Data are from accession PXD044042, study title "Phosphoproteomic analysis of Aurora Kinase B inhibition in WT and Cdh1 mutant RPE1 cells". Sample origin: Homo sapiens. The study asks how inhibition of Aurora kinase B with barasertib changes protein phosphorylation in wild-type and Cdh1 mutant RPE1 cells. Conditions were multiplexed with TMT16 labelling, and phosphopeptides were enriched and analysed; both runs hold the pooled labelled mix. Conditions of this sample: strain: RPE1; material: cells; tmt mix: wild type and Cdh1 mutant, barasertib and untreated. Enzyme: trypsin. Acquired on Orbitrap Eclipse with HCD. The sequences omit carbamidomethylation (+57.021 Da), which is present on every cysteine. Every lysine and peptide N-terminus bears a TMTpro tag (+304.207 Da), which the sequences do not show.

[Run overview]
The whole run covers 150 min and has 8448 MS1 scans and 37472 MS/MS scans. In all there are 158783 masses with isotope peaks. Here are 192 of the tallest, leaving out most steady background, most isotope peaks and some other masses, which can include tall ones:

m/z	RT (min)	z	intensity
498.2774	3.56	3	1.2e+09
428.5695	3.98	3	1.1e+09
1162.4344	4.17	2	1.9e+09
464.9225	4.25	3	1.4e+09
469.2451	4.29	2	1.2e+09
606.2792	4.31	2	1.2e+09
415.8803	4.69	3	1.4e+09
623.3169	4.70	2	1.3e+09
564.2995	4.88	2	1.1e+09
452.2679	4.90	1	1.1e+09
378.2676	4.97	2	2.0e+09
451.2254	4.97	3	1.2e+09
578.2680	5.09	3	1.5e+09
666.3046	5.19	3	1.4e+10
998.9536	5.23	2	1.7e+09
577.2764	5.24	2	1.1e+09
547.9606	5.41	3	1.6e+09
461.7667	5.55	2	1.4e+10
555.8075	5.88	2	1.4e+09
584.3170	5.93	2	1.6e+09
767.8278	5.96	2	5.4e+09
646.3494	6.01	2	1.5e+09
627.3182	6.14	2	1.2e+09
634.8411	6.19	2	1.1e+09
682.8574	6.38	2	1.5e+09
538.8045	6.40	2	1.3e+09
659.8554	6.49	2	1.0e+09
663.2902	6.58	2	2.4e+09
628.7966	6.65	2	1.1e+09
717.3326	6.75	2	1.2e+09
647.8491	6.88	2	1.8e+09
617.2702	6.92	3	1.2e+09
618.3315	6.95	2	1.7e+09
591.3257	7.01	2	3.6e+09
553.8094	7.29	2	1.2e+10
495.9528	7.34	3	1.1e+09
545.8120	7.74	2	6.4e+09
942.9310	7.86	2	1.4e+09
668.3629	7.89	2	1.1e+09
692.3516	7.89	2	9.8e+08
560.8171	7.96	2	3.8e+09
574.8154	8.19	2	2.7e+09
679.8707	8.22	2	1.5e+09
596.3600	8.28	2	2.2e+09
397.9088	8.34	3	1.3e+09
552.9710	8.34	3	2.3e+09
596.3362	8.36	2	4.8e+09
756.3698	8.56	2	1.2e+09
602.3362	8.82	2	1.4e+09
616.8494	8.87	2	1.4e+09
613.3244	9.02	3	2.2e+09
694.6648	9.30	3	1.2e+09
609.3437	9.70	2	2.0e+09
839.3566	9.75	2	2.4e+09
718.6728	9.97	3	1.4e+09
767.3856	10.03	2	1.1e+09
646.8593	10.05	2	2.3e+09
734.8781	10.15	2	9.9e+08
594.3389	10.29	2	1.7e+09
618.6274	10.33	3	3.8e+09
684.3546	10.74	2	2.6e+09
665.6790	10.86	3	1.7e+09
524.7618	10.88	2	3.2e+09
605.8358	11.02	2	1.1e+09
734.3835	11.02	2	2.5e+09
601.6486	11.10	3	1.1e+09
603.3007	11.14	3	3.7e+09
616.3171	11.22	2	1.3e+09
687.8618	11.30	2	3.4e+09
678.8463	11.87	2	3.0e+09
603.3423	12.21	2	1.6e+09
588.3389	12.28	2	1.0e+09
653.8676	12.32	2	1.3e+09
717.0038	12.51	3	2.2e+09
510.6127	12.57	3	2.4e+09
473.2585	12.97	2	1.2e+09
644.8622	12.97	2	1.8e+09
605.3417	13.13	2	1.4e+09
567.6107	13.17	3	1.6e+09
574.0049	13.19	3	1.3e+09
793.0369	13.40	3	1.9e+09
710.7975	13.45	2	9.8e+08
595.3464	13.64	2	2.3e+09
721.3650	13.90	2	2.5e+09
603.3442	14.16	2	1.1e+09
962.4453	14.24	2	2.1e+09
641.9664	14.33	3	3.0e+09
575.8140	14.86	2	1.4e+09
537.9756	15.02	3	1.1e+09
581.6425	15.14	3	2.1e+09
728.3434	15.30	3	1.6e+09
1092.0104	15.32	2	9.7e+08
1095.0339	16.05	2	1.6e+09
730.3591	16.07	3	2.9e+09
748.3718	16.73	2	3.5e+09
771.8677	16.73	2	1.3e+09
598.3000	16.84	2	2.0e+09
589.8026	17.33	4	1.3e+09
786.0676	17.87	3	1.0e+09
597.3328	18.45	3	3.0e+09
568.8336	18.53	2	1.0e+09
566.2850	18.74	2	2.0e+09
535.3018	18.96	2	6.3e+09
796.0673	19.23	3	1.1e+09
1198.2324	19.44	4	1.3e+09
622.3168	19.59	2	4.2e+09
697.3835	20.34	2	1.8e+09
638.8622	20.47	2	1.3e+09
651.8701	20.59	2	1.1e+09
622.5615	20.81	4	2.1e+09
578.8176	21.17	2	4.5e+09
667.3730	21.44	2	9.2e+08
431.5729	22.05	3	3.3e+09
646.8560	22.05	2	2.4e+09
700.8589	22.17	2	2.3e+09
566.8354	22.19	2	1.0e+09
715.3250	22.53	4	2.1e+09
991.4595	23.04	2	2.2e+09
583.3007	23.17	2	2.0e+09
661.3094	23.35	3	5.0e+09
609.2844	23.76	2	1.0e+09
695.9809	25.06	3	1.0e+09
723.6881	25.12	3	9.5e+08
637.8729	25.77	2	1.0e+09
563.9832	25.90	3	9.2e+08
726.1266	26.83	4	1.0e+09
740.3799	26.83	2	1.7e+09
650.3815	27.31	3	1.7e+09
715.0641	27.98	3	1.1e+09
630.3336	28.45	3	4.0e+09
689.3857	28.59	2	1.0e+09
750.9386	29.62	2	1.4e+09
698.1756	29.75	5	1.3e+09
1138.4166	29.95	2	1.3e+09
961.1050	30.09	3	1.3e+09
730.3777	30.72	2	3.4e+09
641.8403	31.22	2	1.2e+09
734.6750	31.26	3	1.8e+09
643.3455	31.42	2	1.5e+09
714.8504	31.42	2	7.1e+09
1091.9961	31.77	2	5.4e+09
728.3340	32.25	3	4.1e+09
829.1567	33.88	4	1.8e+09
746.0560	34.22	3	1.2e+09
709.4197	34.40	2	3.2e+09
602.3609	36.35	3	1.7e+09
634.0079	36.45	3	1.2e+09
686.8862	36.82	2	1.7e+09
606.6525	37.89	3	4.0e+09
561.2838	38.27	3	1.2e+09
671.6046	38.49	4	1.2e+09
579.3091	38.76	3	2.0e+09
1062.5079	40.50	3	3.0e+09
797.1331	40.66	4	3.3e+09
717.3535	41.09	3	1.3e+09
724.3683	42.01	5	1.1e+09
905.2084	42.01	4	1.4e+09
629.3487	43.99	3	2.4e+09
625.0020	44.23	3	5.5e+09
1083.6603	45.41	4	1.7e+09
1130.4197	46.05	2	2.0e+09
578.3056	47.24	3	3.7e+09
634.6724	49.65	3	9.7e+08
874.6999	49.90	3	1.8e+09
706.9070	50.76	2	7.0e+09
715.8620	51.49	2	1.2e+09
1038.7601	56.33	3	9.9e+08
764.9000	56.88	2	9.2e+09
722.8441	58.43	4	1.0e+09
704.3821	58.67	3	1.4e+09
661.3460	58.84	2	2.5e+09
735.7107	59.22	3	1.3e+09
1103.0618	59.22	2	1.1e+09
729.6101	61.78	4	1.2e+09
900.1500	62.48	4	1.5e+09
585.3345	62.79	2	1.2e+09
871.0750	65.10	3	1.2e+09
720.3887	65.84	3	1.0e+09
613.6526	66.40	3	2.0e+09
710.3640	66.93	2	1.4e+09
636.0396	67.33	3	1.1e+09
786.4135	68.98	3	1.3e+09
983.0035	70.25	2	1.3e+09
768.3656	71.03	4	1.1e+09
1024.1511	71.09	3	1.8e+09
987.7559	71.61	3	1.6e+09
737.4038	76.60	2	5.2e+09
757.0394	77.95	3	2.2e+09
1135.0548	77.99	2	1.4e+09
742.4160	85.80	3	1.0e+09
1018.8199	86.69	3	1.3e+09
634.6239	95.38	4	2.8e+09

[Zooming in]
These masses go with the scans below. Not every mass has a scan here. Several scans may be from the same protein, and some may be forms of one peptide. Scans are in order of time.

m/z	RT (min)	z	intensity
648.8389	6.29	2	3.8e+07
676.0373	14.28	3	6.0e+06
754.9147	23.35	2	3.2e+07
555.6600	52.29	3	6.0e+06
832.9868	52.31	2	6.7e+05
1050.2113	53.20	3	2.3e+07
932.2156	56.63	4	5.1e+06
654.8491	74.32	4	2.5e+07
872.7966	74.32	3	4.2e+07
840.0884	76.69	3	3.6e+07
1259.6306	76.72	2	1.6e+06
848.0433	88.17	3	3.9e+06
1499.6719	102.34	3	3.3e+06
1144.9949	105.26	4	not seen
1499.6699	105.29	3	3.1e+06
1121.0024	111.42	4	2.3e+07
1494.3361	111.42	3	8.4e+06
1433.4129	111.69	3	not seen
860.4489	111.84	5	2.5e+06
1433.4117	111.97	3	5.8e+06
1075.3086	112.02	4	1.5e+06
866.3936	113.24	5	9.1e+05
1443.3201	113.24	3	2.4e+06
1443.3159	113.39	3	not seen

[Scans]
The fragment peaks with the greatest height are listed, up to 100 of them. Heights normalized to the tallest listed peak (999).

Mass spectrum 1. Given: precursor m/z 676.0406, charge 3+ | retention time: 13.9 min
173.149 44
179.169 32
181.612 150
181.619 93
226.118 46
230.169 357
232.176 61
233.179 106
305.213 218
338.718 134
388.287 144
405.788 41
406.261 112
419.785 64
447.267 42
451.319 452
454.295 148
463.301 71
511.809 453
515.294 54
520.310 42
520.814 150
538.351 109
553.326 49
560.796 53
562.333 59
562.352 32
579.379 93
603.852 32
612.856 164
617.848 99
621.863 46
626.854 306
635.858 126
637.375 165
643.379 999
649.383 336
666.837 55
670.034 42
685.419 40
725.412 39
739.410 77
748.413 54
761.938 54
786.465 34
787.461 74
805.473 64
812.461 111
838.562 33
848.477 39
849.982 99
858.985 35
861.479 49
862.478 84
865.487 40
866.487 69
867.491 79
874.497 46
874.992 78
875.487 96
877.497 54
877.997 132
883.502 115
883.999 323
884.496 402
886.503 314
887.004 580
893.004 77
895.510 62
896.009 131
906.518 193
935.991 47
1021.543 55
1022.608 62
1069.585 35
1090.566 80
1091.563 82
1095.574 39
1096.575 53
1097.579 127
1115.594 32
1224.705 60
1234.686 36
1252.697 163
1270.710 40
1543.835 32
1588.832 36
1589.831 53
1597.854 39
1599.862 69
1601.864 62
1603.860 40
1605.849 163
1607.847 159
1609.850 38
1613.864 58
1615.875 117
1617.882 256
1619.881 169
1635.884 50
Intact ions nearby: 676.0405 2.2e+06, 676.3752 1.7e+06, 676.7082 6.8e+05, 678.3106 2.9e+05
Rank 1: TKS(ph)DTEPQK
Confidence: very strong
Protein: EH domain-binding protein 1 (EHBP1, Q8NDI1)
What each peak is:
m/z 305.213: cleaved tag
m/z 338.718: y3(2+)
m/z 406.261: b1
m/z 419.785: b2(2+)
m/z 451.319: y1
m/z 454.295: b3-98(2+)
m/z 511.809: b4-98(2+)
m/z 560.796: b4(2+)
m/z 562.333: b5-98(2+)
m/z 562.352: y2-17
m/z 579.379: y2
m/z 626.854: b6-98(2+)
m/z 643.379: precursor-98(3+)
m/z 666.837: b6-18(2+)
m/z 670.034: precursor-18(3+)
m/z 739.410: b8-98(2+)
m/z 761.938: y8-98(2+)
m/z 787.461: y4-18
m/z 805.473: y4
m/z 838.562: b2
m/z 906.518: y5
m/z 1021.543: y6
m/z 1022.608: b4-98
m/z 1090.566: y7-98
m/z 1091.563: y7-98 iso1
m/z 1252.697: b6-98

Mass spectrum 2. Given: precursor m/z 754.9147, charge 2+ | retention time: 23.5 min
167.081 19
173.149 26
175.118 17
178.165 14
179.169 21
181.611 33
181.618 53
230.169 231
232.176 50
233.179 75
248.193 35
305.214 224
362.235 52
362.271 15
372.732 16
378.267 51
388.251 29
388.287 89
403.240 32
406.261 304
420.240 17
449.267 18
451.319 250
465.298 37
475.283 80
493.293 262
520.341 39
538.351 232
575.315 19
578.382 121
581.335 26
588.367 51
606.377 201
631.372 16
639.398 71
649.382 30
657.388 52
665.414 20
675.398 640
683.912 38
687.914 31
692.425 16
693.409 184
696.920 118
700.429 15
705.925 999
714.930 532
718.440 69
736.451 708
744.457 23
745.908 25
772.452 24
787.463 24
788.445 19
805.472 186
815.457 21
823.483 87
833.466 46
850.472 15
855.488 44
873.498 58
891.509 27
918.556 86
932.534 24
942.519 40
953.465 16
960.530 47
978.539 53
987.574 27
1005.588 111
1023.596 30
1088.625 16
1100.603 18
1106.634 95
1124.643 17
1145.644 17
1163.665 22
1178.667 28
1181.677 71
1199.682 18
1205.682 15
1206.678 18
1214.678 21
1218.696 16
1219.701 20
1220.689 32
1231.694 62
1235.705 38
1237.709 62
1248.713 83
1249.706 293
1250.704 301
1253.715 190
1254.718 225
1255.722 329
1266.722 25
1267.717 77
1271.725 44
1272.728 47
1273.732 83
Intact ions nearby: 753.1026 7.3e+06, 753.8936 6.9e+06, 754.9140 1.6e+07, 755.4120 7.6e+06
Rank 1: TSLS(ph)PTSK
Confidence: very strong
Protein: EH domain-binding protein 1 (EHBP1, Q8NDI1)
What each peak is:
m/z 305.214: cleaved tag
m/z 378.267: a1
m/z 403.240: y5-98(2+)
m/z 406.261: b1
m/z 451.319: y1
m/z 465.298: a2
m/z 475.283: b2-18
m/z 493.293: b2
m/z 520.341: y2-18
m/z 538.351: y2
m/z 578.382: a3
m/z 588.367: b3-18
m/z 606.377: b3
m/z 639.398: y3
m/z 675.398: b4-98
m/z 705.925: precursor-98(2+)
m/z 718.440: y4-18
m/z 736.451: y4
m/z 745.908: precursor-18(2+)
m/z 772.452: b5-98
m/z 805.472: y5-98
m/z 873.498: b6-98
m/z 918.556: y6-98
m/z 953.465: b6-18
m/z 960.530: b7-98
m/z 1005.588: y7-98

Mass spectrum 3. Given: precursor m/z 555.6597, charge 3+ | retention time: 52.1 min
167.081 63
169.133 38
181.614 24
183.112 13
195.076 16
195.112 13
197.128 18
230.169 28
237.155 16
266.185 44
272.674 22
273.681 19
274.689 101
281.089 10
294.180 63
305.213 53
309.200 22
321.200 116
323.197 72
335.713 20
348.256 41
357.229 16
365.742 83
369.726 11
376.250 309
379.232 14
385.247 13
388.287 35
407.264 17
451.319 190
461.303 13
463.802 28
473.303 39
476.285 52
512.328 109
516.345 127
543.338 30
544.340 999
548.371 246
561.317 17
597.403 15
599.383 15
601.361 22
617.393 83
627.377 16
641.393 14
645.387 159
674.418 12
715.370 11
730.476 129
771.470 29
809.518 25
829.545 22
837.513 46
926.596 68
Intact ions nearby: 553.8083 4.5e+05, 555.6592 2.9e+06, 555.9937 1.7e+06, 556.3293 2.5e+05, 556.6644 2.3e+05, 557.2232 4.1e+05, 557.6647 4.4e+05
Rank 1: APAPPVLS(ph)PK
Confidence: very strong
Protein: EH domain-binding protein 1 (EHBP1, Q8NDI1)
What each peak is:
m/z 169.133: internal-PV-28
m/z 195.112: internal-PP
m/z 197.128: internal-PV
m/z 274.689: y2(2+)
m/z 281.089: internal-LS(ph)
m/z 294.180: internal-PPV
m/z 305.213: cleaved tag
m/z 309.200: y3-98(2+)
m/z 348.256: a1
m/z 365.742: y4-98(2+)
m/z 376.250: b1
m/z 407.264: internal-PPVL
m/z 451.319: y1
m/z 463.802: y6-98(2+)
m/z 473.303: b2
m/z 512.328: y7-98(2+)
m/z 516.345: a3
m/z 544.340: b3
m/z 548.371: y2
m/z 561.317: y7(2+)
m/z 617.393: y3-98
m/z 641.393: b4
m/z 715.370: y3
m/z 730.476: y4-98
m/z 809.518: a6
m/z 829.545: y5-98
m/z 837.513: b6
m/z 926.596: y6-98

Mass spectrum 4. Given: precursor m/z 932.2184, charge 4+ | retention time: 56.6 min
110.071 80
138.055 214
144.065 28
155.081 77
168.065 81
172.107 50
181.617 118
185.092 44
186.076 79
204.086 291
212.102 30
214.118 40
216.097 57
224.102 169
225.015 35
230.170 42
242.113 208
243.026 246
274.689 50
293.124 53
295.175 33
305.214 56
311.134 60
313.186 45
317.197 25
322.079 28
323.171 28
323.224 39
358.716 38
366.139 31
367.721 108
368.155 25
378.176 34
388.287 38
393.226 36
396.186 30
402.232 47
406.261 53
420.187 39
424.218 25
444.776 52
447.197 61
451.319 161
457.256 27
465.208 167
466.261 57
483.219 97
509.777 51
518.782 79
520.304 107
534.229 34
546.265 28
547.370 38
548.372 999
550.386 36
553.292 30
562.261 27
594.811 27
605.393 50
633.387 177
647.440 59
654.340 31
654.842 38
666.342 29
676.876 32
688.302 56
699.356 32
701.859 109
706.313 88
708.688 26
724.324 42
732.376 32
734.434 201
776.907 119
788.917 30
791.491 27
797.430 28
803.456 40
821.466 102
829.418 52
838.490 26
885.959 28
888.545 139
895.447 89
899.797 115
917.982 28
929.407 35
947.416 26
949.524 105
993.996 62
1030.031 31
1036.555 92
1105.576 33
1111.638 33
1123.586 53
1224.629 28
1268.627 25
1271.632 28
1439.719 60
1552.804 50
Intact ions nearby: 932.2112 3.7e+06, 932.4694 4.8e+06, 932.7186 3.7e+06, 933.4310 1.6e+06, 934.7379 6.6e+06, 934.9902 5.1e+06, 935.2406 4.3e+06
Rank 1: TNLTSQSSTTNLPGSPGSPGSPGSPGS(ph)PGSVPK
Confidence: weak
Close rivals: TNLTSQSSTTNLPGSPGSPGSPGS(ph)PGSPGSVPK [very weak]; TNLTSQSSTTNLPGSPGSPGS(ph)PGSPGSPGSVPK [very weak]
Too few site-determining ions to place the modification firmly.
Protein: Serine/threonine-protein phosphatase 4 regulatory subunit 3A (PPP4R3A, Q6IN85)
What each peak is (best match):
m/z 224.102: internal-PGS-18
m/z 242.113: internal-PGS
m/z 274.689: y2(2+)
m/z 305.214: cleaved tag
m/z 322.079: internal-PGS(ph)
m/z 396.186: internal-PGSPG
m/z 406.261: b1
m/z 444.776: y6(2+)
m/z 451.319: y1
m/z 483.219: internal-PGSPGS
m/z 520.304: b2
m/z 548.372: y2
m/z 605.393: a3
m/z 633.387: b3
m/z 647.440: y3
m/z 676.876: y12-98(2+)
m/z 734.434: b4
m/z 791.491: y5
m/z 797.430: y15-98(2+)
m/z 803.456: b5-18
m/z 821.466: b5
m/z 888.545: y6
m/z 917.982: y18-98(2+)
m/z 949.524: b6
m/z 1036.555: b7
m/z 1105.576: b8-18
m/z 1111.638: y9-98
m/z 1123.586: b8
m/z 1224.629: b9
m/z 1439.719: b11
m/z 1552.804: b12

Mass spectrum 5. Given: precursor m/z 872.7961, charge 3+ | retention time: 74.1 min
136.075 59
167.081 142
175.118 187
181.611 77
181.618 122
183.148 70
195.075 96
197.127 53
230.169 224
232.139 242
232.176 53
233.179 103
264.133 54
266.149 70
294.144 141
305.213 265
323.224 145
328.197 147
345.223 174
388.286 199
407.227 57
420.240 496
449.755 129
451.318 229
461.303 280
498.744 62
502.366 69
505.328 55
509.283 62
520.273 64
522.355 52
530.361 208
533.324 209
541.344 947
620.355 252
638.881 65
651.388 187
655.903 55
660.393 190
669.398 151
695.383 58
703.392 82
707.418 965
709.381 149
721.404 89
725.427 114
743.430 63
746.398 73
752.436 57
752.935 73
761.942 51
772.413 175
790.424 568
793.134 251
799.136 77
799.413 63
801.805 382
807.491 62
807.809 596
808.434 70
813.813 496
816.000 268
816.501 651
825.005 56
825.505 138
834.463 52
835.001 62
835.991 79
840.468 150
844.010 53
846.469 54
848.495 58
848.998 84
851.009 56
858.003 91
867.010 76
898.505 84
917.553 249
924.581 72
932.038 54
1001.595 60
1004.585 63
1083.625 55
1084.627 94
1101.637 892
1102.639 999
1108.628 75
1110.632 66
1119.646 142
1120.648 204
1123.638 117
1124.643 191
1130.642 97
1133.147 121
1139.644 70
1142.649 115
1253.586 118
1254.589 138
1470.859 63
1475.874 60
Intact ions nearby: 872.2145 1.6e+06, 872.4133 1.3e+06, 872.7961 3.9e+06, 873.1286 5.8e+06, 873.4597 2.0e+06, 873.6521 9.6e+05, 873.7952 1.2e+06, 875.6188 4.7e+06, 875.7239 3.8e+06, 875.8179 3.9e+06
Rank 1: DLSTS(ph)PKPSPIPS(ph)PVLGR
Confidence: very strong
Protein: EH domain-binding protein 1 (EHBP1, Q8NDI1)
What each peak is:
m/z 175.118: y1
m/z 232.139: y2
m/z 305.213: cleaved tag
m/z 328.197: y3-17
m/z 345.223: y3
m/z 420.240: b1
m/z 505.328: a2
m/z 533.324: b2
m/z 541.344: y5
m/z 620.355: b3
m/z 660.393: b7-98(2+)
m/z 703.392: b4-18
m/z 707.418: y7-98
m/z 709.381: b7(2+)
m/z 721.404: b4
m/z 752.436: b9-98(2+)
m/z 752.935: b9-98(2+) iso1
m/z 790.424: b5-98
m/z 816.000: y13-98(2+)
m/z 917.553: y9-98
m/z 924.581: internal-PKPSPI
m/z 1004.585: y10-98
m/z 1101.637: y11-98
m/z 1102.639: y11-98 iso1

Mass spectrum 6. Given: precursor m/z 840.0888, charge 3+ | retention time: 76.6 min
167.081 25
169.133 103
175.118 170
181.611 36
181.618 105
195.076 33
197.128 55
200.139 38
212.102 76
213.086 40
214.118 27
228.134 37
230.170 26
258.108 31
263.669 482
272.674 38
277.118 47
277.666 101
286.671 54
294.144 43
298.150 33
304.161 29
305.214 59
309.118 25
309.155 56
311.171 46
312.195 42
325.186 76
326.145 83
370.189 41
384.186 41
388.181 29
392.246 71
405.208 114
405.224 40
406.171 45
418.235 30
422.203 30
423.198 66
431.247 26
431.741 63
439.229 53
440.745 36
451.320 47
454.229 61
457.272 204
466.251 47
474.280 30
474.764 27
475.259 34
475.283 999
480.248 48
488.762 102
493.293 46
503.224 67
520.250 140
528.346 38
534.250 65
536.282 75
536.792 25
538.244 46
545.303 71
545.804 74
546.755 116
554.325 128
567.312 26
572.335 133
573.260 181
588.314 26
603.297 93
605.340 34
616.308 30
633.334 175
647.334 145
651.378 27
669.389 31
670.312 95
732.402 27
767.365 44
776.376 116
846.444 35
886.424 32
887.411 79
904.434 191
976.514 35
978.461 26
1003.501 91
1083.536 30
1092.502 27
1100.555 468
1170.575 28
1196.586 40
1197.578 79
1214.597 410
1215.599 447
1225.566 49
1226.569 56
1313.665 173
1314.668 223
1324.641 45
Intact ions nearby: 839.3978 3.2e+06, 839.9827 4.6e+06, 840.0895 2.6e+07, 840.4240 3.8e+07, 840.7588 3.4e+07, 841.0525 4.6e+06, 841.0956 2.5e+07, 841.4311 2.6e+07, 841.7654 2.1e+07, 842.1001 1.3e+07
Rank 1: ST(ph)PPPNNLVNPVQELETER
Confidence: very strong
Protein: EH domain-binding protein 1 (EHBP1, Q8NDI1)
What each peak is:
m/z 169.133: internal-PV-28
m/z 175.118: y1
m/z 197.128: internal-PV
m/z 200.139: internal-NL-28
m/z 212.102: internal-PN
m/z 214.118: internal-VN
m/z 228.134: internal-NL
m/z 258.108: internal-QE
m/z 304.161: y2
m/z 305.214: cleaved tag
m/z 309.155: internal-PPN
m/z 311.171: internal-VNP
m/z 325.186: internal-PVQ
m/z 326.145: internal-PNN
m/z 388.181: y3-17
m/z 392.246: b1
m/z 405.208: y3
m/z 423.198: internal-PPNN
m/z 439.229: internal-PNNL
m/z 454.229: internal-PVQE
m/z 475.283: b2-98
m/z 520.250: internal-PPPNN
m/z 534.250: y4
m/z 536.282: internal-PPNNL
m/z 567.312: internal-PVQEL
m/z 572.335: b3-98
m/z 573.260: b2
m/z 633.334: internal-PPPNNL
m/z 647.334: y5
m/z 669.389: b4-98
m/z 670.312: b3
m/z 767.365: b4
m/z 776.376: y6
m/z 886.424: y7-18
m/z 887.411: y7-17
m/z 904.434: y7
m/z 978.461: b6
m/z 1003.501: y8
m/z 1083.536: y9-17
m/z 1092.502: b7
m/z 1100.555: y9
m/z 1196.586: y10-18
m/z 1197.578: y10-17
m/z 1214.597: y10
m/z 1215.599: y10 iso1
m/z 1313.665: y11
m/z 1314.668: y11 iso1

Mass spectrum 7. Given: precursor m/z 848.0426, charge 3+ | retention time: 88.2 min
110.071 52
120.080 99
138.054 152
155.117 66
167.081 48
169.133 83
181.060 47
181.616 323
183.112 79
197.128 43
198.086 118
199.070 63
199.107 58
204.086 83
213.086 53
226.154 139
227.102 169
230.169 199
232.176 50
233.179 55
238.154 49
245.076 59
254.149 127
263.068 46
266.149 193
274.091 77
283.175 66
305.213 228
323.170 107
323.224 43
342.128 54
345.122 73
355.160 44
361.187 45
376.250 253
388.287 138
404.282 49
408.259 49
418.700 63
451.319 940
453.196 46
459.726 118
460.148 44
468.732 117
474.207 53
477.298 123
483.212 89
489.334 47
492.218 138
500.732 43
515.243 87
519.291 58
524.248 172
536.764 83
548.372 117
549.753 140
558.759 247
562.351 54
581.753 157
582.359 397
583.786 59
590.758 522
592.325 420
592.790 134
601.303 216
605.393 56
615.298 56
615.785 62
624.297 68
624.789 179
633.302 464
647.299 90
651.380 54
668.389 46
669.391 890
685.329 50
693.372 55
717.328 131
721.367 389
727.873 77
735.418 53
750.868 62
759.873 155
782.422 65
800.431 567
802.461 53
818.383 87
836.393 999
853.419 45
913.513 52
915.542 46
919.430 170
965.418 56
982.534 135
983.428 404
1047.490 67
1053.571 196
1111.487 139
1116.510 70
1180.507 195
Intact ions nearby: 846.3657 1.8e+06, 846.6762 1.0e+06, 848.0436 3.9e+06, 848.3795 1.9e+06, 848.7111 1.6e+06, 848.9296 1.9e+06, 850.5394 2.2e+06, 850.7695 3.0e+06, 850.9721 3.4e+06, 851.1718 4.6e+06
Rank 1: ATDEDM(ox)QS(ph)LAS(ph)LMSMK
Confidence: very strong
Protein: EH domain-binding protein 1 (EHBP1, Q8NDI1)
What each peak is:
m/z 245.076: internal-DE
m/z 263.068: internal-DM(ox)
m/z 305.213: cleaved tag
m/z 376.250: b1
m/z 451.319: y1
m/z 477.298: b2
m/z 582.359: y2
m/z 592.325: b3
m/z 651.380: y3-18
m/z 669.391: y3
m/z 693.372: a4
m/z 721.367: b4
m/z 782.422: y4-18
m/z 800.431: y4
m/z 818.383: b5-18
m/z 836.393: b5
m/z 913.513: y5
m/z 919.430: b6-64
m/z 965.418: b6-18
m/z 982.534: y6-98
m/z 983.428: b6
m/z 1047.490: b7-64
m/z 1053.571: y7-98
m/z 1111.487: b7
m/z 1180.507: b8-98

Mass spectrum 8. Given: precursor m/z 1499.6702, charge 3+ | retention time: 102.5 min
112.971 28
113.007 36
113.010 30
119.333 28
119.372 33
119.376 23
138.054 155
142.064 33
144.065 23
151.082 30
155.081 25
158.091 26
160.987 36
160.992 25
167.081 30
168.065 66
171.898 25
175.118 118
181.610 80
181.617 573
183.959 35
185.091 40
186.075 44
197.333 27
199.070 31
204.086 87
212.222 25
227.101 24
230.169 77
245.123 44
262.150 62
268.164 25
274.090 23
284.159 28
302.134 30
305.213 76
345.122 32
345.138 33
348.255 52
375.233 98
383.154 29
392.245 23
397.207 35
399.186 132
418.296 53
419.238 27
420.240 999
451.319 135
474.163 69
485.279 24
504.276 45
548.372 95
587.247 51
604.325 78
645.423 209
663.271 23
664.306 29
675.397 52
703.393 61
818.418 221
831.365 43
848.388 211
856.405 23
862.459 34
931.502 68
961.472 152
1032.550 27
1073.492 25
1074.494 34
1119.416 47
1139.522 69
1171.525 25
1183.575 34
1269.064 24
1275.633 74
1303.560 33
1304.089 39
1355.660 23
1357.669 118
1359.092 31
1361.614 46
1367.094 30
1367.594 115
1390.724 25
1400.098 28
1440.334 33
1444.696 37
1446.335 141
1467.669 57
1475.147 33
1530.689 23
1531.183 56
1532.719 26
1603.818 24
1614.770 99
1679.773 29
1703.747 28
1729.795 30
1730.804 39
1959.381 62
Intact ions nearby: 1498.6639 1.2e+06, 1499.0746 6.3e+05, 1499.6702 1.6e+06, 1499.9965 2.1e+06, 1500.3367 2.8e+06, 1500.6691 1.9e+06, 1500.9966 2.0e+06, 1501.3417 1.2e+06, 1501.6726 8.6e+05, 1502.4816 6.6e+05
Rank 1: DPSVDITQDLVDESEEERFDDM(ox)S(ph)SPGLELPSCELSR
Confidence: weak
Close rivals: DPSVDITQDLVDESEEERFDDM(ox)SS(ph)PGLELPSCELSR [very weak]; DPSVDITQDLVDES(ph)EEERFDDM(ox)SSPGLELPSCELSR [very weak]
Too few site-determining ions to place the modification firmly.
Protein: Serine/threonine-protein phosphatase 4 regulatory subunit 3A (PPP4R3A, Q6IN85)
What each peak is (best match):
m/z 158.091: y1-17
m/z 175.118: y1
m/z 245.123: y2-17
m/z 262.150: y2
m/z 268.164: internal-PGL
m/z 284.159: internal-PSV
m/z 302.134: internal-SVD
m/z 305.213: cleaved tag
m/z 345.122: internal-PSC
m/z 345.138: internal-TQD
m/z 375.233: y3
m/z 392.245: a1
m/z 397.207: internal-PGLE
m/z 399.186: internal-PSVD
m/z 420.240: b1
m/z 474.163: internal-PSCE
m/z 504.276: y4
m/z 587.247: internal-PSCEL
m/z 604.325: b3
m/z 664.306: y5
m/z 675.397: a4
m/z 703.393: b4
m/z 818.418: b5
m/z 831.365: y7-17
m/z 848.388: y7
m/z 931.502: b6
m/z 961.472: y8
m/z 1032.550: b7
m/z 1073.492: y9-17
m/z 1275.633: b9
m/z 1304.089: b20-17(2+)
m/z 1357.669: y12
m/z 1361.614: b21-17(2+)
m/z 1444.696: y13

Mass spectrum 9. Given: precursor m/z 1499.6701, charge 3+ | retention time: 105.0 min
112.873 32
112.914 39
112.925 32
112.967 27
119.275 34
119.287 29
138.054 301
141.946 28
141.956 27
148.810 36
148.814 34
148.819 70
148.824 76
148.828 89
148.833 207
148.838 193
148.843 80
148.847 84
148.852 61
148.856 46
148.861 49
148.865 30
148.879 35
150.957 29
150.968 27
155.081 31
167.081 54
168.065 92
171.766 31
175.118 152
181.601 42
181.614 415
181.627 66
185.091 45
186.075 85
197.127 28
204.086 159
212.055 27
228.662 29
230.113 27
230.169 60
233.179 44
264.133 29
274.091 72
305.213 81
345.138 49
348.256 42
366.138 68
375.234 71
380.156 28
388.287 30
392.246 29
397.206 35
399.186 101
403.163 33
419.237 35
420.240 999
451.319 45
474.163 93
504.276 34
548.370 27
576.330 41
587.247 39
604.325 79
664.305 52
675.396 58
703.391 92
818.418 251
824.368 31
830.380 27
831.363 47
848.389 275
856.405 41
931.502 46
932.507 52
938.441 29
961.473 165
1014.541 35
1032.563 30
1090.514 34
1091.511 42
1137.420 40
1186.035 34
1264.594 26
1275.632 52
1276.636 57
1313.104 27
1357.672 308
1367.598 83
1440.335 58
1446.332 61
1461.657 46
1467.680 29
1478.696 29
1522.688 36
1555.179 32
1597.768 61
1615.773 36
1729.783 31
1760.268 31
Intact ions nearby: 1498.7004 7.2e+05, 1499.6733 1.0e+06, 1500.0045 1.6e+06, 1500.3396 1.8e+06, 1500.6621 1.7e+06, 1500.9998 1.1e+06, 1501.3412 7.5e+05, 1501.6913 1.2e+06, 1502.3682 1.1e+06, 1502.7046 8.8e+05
Rank 1: DPSVDITQDLVDESEEERFDDM(ox)SS(ph)PGLELPSCELSR
Confidence: moderate
Close rivals: DPSVDITQDLVDESEEERFDDM(ox)S(ph)SPGLELPSCELSR [very weak]; DPSVDITQDLVDES(ph)EEERFDDM(ox)SSPGLELPSCELSR [very weak]
Too few site-determining ions to place the modification firmly.
Protein: Serine/threonine-protein phosphatase 4 regulatory subunit 3A (PPP4R3A, Q6IN85)
What each peak is (best match):
m/z 175.118: y1
m/z 305.213: cleaved tag
m/z 345.138: internal-TQD
m/z 375.234: y3
m/z 392.246: a1
m/z 397.206: internal-PGLE
m/z 399.186: internal-PSVD
m/z 403.163: internal-CEL
m/z 420.240: b1
m/z 474.163: internal-PSCE
m/z 504.276: y4
m/z 576.330: a3
m/z 587.247: internal-PSCEL
m/z 604.325: b3
m/z 664.305: y5
m/z 675.396: a4
m/z 703.391: b4
m/z 818.418: b5
m/z 830.380: y7-18
m/z 831.363: y7-17
m/z 848.389: y7
m/z 931.502: b6
m/z 932.507: b6 iso1
m/z 961.473: y8
m/z 1014.541: b7-18
m/z 1090.514: y9
m/z 1091.511: y9 iso1
m/z 1275.632: b9
m/z 1276.636: b9 iso1
m/z 1357.672: y12

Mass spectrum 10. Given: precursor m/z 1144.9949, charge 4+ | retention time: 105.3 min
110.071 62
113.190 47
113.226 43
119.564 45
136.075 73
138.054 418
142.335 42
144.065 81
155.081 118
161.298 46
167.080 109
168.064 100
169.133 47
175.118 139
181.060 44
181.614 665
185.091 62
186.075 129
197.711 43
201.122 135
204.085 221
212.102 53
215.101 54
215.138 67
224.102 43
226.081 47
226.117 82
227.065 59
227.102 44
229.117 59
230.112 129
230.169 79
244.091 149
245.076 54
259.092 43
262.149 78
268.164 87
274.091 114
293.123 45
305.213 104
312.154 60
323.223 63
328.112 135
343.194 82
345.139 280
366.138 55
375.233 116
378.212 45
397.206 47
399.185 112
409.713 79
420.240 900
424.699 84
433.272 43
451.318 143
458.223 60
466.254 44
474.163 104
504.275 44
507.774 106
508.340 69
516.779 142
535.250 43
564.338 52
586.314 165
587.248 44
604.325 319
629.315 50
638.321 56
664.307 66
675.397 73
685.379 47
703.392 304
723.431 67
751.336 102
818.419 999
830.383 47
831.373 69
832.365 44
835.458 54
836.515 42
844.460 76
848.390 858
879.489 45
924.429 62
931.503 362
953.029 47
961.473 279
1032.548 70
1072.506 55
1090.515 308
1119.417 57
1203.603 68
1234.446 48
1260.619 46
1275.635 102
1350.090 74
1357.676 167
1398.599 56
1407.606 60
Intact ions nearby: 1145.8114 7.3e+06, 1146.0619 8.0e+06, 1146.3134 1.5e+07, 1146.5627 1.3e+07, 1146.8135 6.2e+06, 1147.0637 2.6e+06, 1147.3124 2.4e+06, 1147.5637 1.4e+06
Rank 1: DPSVDITQDLVDESEEERFDDM(ox)S(ph)S(ph)PGLELPSCELSR
Confidence: weak
Close rivals: DPSVDITQDLVDES(ph)EEERFDDM(ox)SS(ph)PGLELPSCELSR [very weak]; DPSVDITQDLVDES(ph)EEERFDDM(ox)S(ph)SPGLELPSCELSR [very weak]
Too few site-determining ions to place the modification firmly.
Protein: Serine/threonine-protein phosphatase 4 regulatory subunit 3A (PPP4R3A, Q6IN85)
What each peak is (best match):
m/z 155.081: internal-PG
m/z 167.080: internal-PS-18
m/z 175.118: y1
m/z 185.091: internal-PS
m/z 201.122: internal-LS
m/z 212.102: internal-TQ-18
m/z 215.101: internal-VD
m/z 215.138: internal-IT
m/z 227.065: internal-DE-18
m/z 229.117: internal-DI
m/z 230.112: internal-TQ
m/z 244.091: internal-QD
m/z 245.076: internal-DE
m/z 259.092: internal-EE
m/z 262.149: y2
m/z 268.164: internal-PGL
m/z 305.213: cleaved tag
m/z 343.194: internal-ITQ
m/z 345.139: internal-TQD
m/z 375.233: y3
m/z 397.206: internal-PGLE
m/z 399.185: internal-PSVD
m/z 420.240: b1
m/z 424.699: y7(2+)
m/z 458.223: internal-DITQ
m/z 474.163: internal-PSCE
m/z 504.275: y4
m/z 586.314: b3-18
m/z 587.248: internal-PSCEL
m/z 604.325: b3
m/z 664.307: y5
m/z 675.397: a4
m/z 685.379: b4-18
m/z 703.392: b4
m/z 751.336: y6
m/z 818.419: b5
m/z 830.383: y7-18
m/z 848.390: y7
m/z 931.503: b6
m/z 961.473: y8
m/z 1032.548: b7
m/z 1072.506: y9-18
m/z 1090.515: y9
m/z 1203.603: y10
m/z 1260.619: y11
m/z 1275.635: b9
m/z 1357.676: y12

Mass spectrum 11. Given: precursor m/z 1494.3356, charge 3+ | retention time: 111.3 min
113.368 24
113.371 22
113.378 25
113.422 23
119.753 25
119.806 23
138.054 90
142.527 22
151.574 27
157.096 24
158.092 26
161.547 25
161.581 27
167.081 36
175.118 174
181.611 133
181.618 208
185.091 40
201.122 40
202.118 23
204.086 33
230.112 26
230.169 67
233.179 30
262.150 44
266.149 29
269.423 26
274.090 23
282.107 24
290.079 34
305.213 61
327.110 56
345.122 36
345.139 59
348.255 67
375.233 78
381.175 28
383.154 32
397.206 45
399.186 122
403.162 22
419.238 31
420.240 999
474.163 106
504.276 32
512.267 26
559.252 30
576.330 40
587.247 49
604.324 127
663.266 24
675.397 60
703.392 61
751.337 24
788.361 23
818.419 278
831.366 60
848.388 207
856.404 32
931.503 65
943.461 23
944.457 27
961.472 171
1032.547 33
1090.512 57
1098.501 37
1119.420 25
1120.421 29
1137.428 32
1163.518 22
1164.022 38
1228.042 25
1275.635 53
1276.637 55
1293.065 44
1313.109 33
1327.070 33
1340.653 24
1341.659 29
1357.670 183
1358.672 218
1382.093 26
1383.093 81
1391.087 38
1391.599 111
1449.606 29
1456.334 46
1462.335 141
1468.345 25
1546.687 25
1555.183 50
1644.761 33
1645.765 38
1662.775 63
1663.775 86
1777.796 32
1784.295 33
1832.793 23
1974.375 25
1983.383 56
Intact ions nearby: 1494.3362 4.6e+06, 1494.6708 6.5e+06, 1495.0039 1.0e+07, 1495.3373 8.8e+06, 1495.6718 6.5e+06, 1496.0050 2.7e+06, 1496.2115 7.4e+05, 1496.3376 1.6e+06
Rank 1: DPSVDITQDLVDES(ph)EEERFDDMSSPGLELPSCELSR
Confidence: strong
Close rivals: DPSVDITQDLVDESEEERFDDMSS(ph)PGLELPSCELSR [very weak]
Too few site-determining ions to place the modification firmly.
Protein: Serine/threonine-protein phosphatase 4 regulatory subunit 3A (PPP4R3A, Q6IN85)
What each peak is (best match):
m/z 157.096: internal-PS-28
m/z 158.092: y1-17
m/z 167.081: internal-PS-18
m/z 175.118: y1
m/z 185.091: internal-PS
m/z 201.122: internal-LS
m/z 202.118: internal-TQ-28
m/z 230.112: internal-TQ
m/z 262.150: y2
m/z 290.079: internal-CE
m/z 305.213: cleaved tag
m/z 327.110: internal-PSC-18
m/z 345.122: internal-PSC
m/z 345.139: internal-TQD
m/z 375.233: y3
m/z 397.206: internal-PGLE
m/z 399.186: internal-PSVD
m/z 403.162: internal-CEL
m/z 420.240: b1
m/z 474.163: internal-PSCE
m/z 504.276: y4
m/z 512.267: internal-PSVDI
m/z 576.330: a3
m/z 587.247: internal-PSCEL
m/z 604.324: b3
m/z 675.397: a4
m/z 703.392: b4
m/z 751.337: y6
m/z 818.419: b5
m/z 831.366: y7-17
m/z 848.388: y7
m/z 931.503: b6
m/z 943.461: y8-18
m/z 944.457: y8-18 iso1
m/z 961.472: y8
m/z 1032.547: b7
m/z 1090.512: y9
m/z 1098.501: y19(2+)
m/z 1275.635: b9
m/z 1276.637: b9 iso1
m/z 1340.653: y12-17
m/z 1341.659: y12-17 iso1
m/z 1357.670: y12
m/z 1358.672: y12 iso1
m/z 1391.087: y24-98(2+)
m/z 1391.599: y24-98(2+) iso1
m/z 1644.761: y15-18
m/z 1645.765: y15-18 iso1
m/z 1662.775: y15
m/z 1663.775: y15 iso1
m/z 1777.796: y16

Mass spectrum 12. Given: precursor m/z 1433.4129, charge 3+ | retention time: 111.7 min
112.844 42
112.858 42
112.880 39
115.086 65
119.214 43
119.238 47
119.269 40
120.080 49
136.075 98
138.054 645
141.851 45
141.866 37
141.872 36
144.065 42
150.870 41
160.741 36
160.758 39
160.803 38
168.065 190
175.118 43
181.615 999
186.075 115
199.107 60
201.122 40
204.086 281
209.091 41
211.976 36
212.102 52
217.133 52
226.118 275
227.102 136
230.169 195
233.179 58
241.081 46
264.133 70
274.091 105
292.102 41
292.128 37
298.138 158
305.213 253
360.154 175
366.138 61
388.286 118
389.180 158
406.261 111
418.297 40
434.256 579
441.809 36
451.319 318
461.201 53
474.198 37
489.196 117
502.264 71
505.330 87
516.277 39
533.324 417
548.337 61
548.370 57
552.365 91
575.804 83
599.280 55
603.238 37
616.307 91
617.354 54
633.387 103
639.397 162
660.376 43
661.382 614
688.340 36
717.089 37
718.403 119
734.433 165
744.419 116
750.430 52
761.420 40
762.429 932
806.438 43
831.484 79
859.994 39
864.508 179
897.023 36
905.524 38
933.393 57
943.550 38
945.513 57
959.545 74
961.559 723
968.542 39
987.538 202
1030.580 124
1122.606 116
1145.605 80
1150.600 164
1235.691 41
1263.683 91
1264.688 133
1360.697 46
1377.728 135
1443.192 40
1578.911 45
Rank 1: EVQTPQYLNPFDEPEAFVTIKDS(ph)PPQSTK
Confidence: very strong
Protein: EH domain-binding protein 1 (EHBP1, Q8NDI1)
What each peak is:
m/z 120.080: F immonium
m/z 136.075: Y immonium
m/z 199.107: internal-TP
m/z 201.122: internal-VT
m/z 209.091: internal-EP-18
m/z 212.102: internal-NP
m/z 226.118: internal-PQ
m/z 227.102: internal-EP
m/z 264.133: internal-QY-28
m/z 292.128: internal-QY
m/z 298.138: internal-PEA
m/z 305.213: cleaved tag
m/z 360.154: internal-PFD
m/z 389.180: internal-PQY
m/z 406.261: a1
m/z 434.256: b1
m/z 451.319: y1
m/z 474.198: internal-NPFD
m/z 489.196: internal-PFDE
m/z 502.264: internal-PQYL
m/z 505.330: a2
m/z 533.324: b2
m/z 548.337: internal-KD
m/z 552.365: y2
m/z 616.307: internal-PQYLN
m/z 633.387: a3
m/z 639.397: y3
m/z 661.382: b3
m/z 734.433: a4
m/z 744.419: b4-18
m/z 750.430: y4-17
m/z 762.429: b4
m/z 864.508: y5
m/z 943.550: y6-18
m/z 945.513: y11(2+)
m/z 959.545: a6
m/z 961.559: y6
m/z 987.538: b6
m/z 1030.580: y7-98
m/z 1122.606: a7
m/z 1145.605: y8-98
m/z 1150.600: b7
m/z 1235.691: a8
m/z 1263.683: b8
m/z 1264.688: b8 iso1
m/z 1360.697: b9-17
m/z 1377.728: b9

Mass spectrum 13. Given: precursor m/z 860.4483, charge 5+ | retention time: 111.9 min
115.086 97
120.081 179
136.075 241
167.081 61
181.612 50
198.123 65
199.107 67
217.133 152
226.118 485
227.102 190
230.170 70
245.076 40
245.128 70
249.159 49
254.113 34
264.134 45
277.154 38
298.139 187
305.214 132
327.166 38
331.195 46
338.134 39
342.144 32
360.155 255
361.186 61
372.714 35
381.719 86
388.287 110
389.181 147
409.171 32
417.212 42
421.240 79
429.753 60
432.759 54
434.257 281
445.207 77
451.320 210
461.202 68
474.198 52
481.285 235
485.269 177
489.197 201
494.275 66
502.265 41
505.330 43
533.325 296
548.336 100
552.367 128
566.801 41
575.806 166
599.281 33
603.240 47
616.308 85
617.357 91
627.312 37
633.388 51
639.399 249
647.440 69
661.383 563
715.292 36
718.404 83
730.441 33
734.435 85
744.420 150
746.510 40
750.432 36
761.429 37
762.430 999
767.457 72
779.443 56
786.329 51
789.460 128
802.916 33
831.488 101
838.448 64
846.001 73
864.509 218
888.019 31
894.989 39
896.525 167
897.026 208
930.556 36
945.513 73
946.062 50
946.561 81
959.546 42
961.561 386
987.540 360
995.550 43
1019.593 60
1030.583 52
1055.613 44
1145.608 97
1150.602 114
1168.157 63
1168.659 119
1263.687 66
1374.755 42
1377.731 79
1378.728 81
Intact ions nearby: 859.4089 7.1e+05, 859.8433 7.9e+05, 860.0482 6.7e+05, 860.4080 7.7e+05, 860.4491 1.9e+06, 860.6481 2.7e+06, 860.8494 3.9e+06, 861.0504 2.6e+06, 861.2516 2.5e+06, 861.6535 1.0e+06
Same neutral mass as scan 12, in a different charge state and at about the same time. Shared peaks include scan 12's b8, b9, y1, y2, y3, y5, y6 and y11(2+).
Rank 1: EVQTPQYLNPFDEPEAFVTIKDS(ph)PPQSTK
Confidence: very strong
Protein: EH domain-binding protein 1 (EHBP1, Q8NDI1)
What each peak is:
m/z 120.081: F immonium
m/z 136.075: Y immonium
m/z 198.123: internal-PQ-28
m/z 199.107: internal-TP
m/z 217.133: internal-PF-28
m/z 226.118: internal-PQ
m/z 227.102: internal-EP
m/z 245.076: internal-DE
m/z 245.128: internal-PF
m/z 249.159: internal-YL-28
m/z 277.154: internal-YL
m/z 298.139: internal-PEA
m/z 305.214: cleaved tag
m/z 327.166: internal-QTP
m/z 360.155: internal-PFD
m/z 389.181: internal-PQY
m/z 432.759: y5(2+)
m/z 434.257: b1
m/z 445.207: internal-PEAF
m/z 451.320: y1
m/z 474.198: internal-NPFD
m/z 481.285: y6(2+)
m/z 489.197: internal-PFDE
m/z 502.265: internal-PQYL
m/z 505.330: a2
m/z 533.325: b2
m/z 548.336: internal-KD
m/z 552.367: y2
m/z 616.308: internal-PQYLN
m/z 633.388: a3
m/z 639.399: y3
m/z 647.440: internal-TIK
m/z 661.383: b3
m/z 715.292: internal-PFDEPE
m/z 734.435: a4
m/z 744.420: b4-18
m/z 746.510: internal-VTIK
m/z 750.432: y4-17
m/z 762.430: b4
m/z 767.457: y4
m/z 789.460: y9-98(2+)
m/z 838.448: y9(2+)
m/z 846.001: y10-98(2+)
m/z 864.509: y5
m/z 894.989: y10(2+)
m/z 896.525: y11-98(2+)
m/z 897.026: y11-98(2+) iso1
m/z 945.513: y11(2+)
m/z 946.062: y12-98(2+)
m/z 946.561: y12-98(2+) iso1
m/z 959.546: a6
m/z 961.561: y6
m/z 987.540: b6
m/z 1019.593: y13-98(2+)
m/z 1030.583: y7-98
m/z 1145.608: y8-98
m/z 1150.602: b7
m/z 1168.157: y16-98(2+)
m/z 1168.659: y16-98(2+) iso1
m/z 1263.687: b8
m/z 1377.731: b9
m/z 1378.728: b9 iso1

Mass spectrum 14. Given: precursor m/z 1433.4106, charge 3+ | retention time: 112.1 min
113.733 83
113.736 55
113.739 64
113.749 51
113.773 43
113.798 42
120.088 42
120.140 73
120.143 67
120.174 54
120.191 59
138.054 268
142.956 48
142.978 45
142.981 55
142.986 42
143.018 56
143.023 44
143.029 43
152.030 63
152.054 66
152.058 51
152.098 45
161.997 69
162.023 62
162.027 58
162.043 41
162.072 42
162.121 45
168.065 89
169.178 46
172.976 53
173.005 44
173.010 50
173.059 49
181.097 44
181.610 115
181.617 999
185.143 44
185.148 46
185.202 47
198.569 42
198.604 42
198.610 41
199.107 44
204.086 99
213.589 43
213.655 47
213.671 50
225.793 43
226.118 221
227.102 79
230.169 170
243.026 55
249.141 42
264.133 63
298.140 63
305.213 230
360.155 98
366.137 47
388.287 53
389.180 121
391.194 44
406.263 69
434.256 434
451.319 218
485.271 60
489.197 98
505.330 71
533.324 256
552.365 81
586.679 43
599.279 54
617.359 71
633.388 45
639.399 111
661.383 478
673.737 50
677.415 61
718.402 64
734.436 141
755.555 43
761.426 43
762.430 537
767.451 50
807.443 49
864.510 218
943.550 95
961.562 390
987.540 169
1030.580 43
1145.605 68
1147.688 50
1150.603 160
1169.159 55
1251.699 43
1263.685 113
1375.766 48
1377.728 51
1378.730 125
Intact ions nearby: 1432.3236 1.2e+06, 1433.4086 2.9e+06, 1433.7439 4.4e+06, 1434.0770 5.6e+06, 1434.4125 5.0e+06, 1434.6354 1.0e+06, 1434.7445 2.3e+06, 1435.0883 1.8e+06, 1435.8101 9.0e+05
The same neutral mass as scan 13, at another charge and at about the same time. The peaks in common include that scan's b8, b9, y1, y2, y3, y4, y5 and y6.
Rank 1: EVQTPQYLNPFDEPEAFVTIKDS(ph)PPQSTK
Confidence: very strong
Protein: EH domain-binding protein 1 (EHBP1, Q8NDI1)
What each peak is:
m/z 298.140: internal-PEA
m/z 305.213: cleaved tag
m/z 360.155: internal-PFD
m/z 389.180: internal-PQY
m/z 391.194: internal-YLN
m/z 406.263: a1
m/z 434.256: b1
m/z 451.319: y1
m/z 489.197: internal-PFDE
m/z 505.330: a2
m/z 533.324: b2
m/z 552.365: y2
m/z 633.388: a3
m/z 639.399: y3
m/z 661.383: b3
m/z 734.436: a4
m/z 762.430: b4
m/z 767.451: y4
m/z 864.510: y5
m/z 943.550: y6-18
m/z 961.562: y6
m/z 987.540: b6
m/z 1030.580: y7-98
m/z 1145.605: y8-98
m/z 1150.603: b7
m/z 1263.685: b8
m/z 1377.728: b9

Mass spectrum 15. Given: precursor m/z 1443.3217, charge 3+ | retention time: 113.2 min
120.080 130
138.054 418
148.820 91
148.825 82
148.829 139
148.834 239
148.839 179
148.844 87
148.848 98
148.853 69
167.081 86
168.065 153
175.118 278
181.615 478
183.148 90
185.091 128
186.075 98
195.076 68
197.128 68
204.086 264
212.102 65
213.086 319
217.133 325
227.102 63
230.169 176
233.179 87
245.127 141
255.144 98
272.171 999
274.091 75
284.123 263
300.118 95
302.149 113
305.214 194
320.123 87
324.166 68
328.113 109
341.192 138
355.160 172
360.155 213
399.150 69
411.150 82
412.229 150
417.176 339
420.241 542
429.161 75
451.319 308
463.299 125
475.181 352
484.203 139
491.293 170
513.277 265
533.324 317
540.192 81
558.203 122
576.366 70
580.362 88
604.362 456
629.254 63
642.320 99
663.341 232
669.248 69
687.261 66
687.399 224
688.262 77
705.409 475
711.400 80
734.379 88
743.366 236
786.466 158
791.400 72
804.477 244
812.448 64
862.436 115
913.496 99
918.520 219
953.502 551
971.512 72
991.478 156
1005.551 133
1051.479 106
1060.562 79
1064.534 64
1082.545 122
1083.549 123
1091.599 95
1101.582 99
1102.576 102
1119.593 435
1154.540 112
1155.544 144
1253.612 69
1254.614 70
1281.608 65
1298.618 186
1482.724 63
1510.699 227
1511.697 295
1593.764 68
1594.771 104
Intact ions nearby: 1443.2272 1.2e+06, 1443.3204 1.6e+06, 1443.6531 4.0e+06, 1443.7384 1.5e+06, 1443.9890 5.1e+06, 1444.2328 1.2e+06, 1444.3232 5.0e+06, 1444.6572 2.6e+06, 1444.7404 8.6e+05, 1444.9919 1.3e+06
Rank 1: DLATVNSNPFDDPDAAELNPFGDPDSEEPITETAS(ph)PR
Confidence: very strong
Protein: EH domain-binding protein 1 (EHBP1, Q8NDI1)
What each peak is:
m/z 120.080: F immonium
m/z 175.118: y1
m/z 185.091: internal-DP-28
m/z 212.102: internal-NP
m/z 213.086: internal-DP
m/z 217.133: internal-PF-28
m/z 227.102: internal-EP
m/z 245.127: internal-PF
m/z 255.144: y2-17
m/z 272.171: y2
m/z 284.123: internal-PDA
m/z 300.118: internal-PDS
m/z 302.149: internal-PFG
m/z 305.214: cleaved tag
m/z 320.123: internal-FGD
m/z 328.113: internal-DDP
m/z 341.192: y3-98
m/z 355.160: internal-PDAA
m/z 360.155: internal-PFD
m/z 399.150: internal-DPDA
m/z 412.229: y4-98
m/z 417.176: internal-PFGD
m/z 420.241: b1
m/z 429.161: internal-PDSE
m/z 475.181: internal-PFDD
m/z 484.203: internal-PDAAE
m/z 513.277: y5-98
m/z 533.324: b2
m/z 558.203: internal-PDSEE
m/z 576.366: a3
m/z 604.362: b3
m/z 629.254: internal-PFGDPD
m/z 642.320: y6-98
m/z 687.261: internal-PFDDPD
m/z 687.399: b4-18
m/z 705.409: b4
m/z 743.366: y7-98
m/z 786.466: b5-18
m/z 804.477: b5
m/z 918.520: b6
m/z 953.502: y9-98
m/z 1005.551: b7
m/z 1051.479: y9
m/z 1082.545: y10-98
m/z 1083.549: y10-98 iso1
m/z 1091.599: a8
m/z 1101.582: b8-18
m/z 1102.576: b8-17
m/z 1119.593: b8
m/z 1298.618: y12-98
m/z 1510.699: y14-98
m/z 1511.697: y14-98 iso1
m/z 1593.764: b12
m/z 1594.771: b12 iso1

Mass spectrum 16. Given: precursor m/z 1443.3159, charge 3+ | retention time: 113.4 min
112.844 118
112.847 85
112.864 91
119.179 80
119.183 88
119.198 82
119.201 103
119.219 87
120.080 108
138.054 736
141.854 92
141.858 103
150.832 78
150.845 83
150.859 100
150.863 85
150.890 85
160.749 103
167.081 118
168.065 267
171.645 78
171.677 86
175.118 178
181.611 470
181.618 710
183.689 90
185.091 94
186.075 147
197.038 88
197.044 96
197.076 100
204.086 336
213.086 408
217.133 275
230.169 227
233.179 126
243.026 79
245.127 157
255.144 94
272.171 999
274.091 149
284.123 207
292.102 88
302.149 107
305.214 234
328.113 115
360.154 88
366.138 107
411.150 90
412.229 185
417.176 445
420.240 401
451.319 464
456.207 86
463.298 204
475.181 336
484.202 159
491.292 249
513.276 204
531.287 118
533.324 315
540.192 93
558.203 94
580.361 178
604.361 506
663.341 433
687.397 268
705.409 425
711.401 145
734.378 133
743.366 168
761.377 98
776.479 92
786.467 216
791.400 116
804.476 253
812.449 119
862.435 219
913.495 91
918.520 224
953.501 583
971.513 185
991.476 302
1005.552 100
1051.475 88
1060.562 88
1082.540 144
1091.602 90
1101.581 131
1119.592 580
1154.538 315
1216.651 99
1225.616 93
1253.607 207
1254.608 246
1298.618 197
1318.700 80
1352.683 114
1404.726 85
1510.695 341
The same precursor as scan 15 and at about the same time. The peaks in common include that scan's b4, b5, b6, b7, b8, y1, y2 and y9.
Rank 1: DLATVNSNPFDDPDAAELNPFGDPDSEEPITETAS(ph)PR
Confidence: very strong
Protein: EH domain-binding protein 1 (EHBP1, Q8NDI1)
What each peak is:
m/z 120.080: F immonium
m/z 175.118: y1
m/z 255.144: y2-17
m/z 272.171: y2
m/z 284.123: internal-PDA
m/z 302.149: internal-PFG
m/z 305.214: cleaved tag
m/z 328.113: internal-DDP
m/z 360.154: internal-PFD
m/z 412.229: y4-98
m/z 417.176: internal-PFGD
m/z 420.240: b1
m/z 475.181: internal-PFDD
m/z 484.202: internal-PDAAE
m/z 513.276: y5-98
m/z 533.324: b2
m/z 558.203: internal-PDSEE
m/z 604.361: b3
m/z 687.397: b4-18
m/z 705.409: b4
m/z 743.366: y7-98
m/z 776.479: a5
m/z 786.467: b5-18
m/z 804.476: b5
m/z 918.520: b6
m/z 953.501: y9-98
m/z 1005.552: b7
m/z 1051.475: y9
m/z 1082.540: y10-98
m/z 1091.602: a8
m/z 1101.581: b8-18
m/z 1119.592: b8
m/z 1216.651: b9
m/z 1298.618: y12-98
m/z 1510.695: y14-98

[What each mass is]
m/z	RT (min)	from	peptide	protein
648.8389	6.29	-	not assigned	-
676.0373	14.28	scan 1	TKS(ph)DTEPQK	EHBP1
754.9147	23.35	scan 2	TSLS(ph)PTSK	EHBP1
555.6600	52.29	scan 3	APAPPVLS(ph)PK	EHBP1
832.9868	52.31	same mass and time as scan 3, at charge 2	APAPPVLS(ph)PK	EHBP1
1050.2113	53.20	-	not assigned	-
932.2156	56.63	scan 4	TNLTSQSSTTNLPGSPGSPGSPGSPGS(ph)PGSVPK (site uncertain)	PPP4R3A
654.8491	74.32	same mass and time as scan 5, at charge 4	DLSTS(ph)PKPSPIPS(ph)PVLGR	EHBP1
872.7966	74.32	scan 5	DLSTS(ph)PKPSPIPS(ph)PVLGR	EHBP1
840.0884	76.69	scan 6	ST(ph)PPPNNLVNPVQELETER	EHBP1
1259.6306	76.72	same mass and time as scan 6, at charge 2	ST(ph)PPPNNLVNPVQELETER	EHBP1
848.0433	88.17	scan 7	ATDEDM(ox)QS(ph)LAS(ph)LMSMK	EHBP1
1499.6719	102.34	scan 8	DPSVDITQDLVDESEEERFDDM(ox)S(ph)SPGLELPSCELSR (site uncertain)	PPP4R3A
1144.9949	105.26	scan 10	DPSVDITQDLVDESEEERFDDM(ox)S(ph)S(ph)PGLELPSCELSR (site uncertain)	PPP4R3A
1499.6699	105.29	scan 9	DPSVDITQDLVDESEEERFDDM(ox)SS(ph)PGLELPSCELSR (site uncertain)	PPP4R3A
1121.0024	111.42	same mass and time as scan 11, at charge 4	DPSVDITQDLVDES(ph)EEERFDDMSSPGLELPSCELSR (site uncertain)	PPP4R3A
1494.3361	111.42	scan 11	DPSVDITQDLVDES(ph)EEERFDDMSSPGLELPSCELSR (site uncertain)	PPP4R3A
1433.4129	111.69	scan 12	EVQTPQYLNPFDEPEAFVTIKDS(ph)PPQSTK	EHBP1
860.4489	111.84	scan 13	EVQTPQYLNPFDEPEAFVTIKDS(ph)PPQSTK	EHBP1
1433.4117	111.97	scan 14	EVQTPQYLNPFDEPEAFVTIKDS(ph)PPQSTK	EHBP1
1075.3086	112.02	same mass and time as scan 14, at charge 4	EVQTPQYLNPFDEPEAFVTIKDS(ph)PPQSTK	EHBP1
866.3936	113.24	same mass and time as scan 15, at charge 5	DLATVNSNPFDDPDAAELNPFGDPDSEEPITETAS(ph)PR	EHBP1
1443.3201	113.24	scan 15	DLATVNSNPFDDPDAAELNPFGDPDSEEPITETAS(ph)PR	EHBP1
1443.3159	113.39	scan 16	DLATVNSNPFDDPDAAELNPFGDPDSEEPITETAS(ph)PR	EHBP1

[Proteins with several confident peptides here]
- Scans 1, 2, 3, 5, 6, 7, 12, 13, 14, 15 and 16: 8 peptides of EH domain-binding protein 1 (EHBP1, Q8NDI1). These scans cover residues 164-179, 261-297, 313-341, 377-395, 401-410, 424-441, 647-655 and 756-763 of its 1231 residues.
- Scans 4, 8, 9, 10 and 11: 2 peptides of Serine/threonine-protein phosphatase 4 regulatory subunit 3A (PPP4R3A, Q6IN85). These scans cover residues 104-139 and 754-786 of its 833 residues.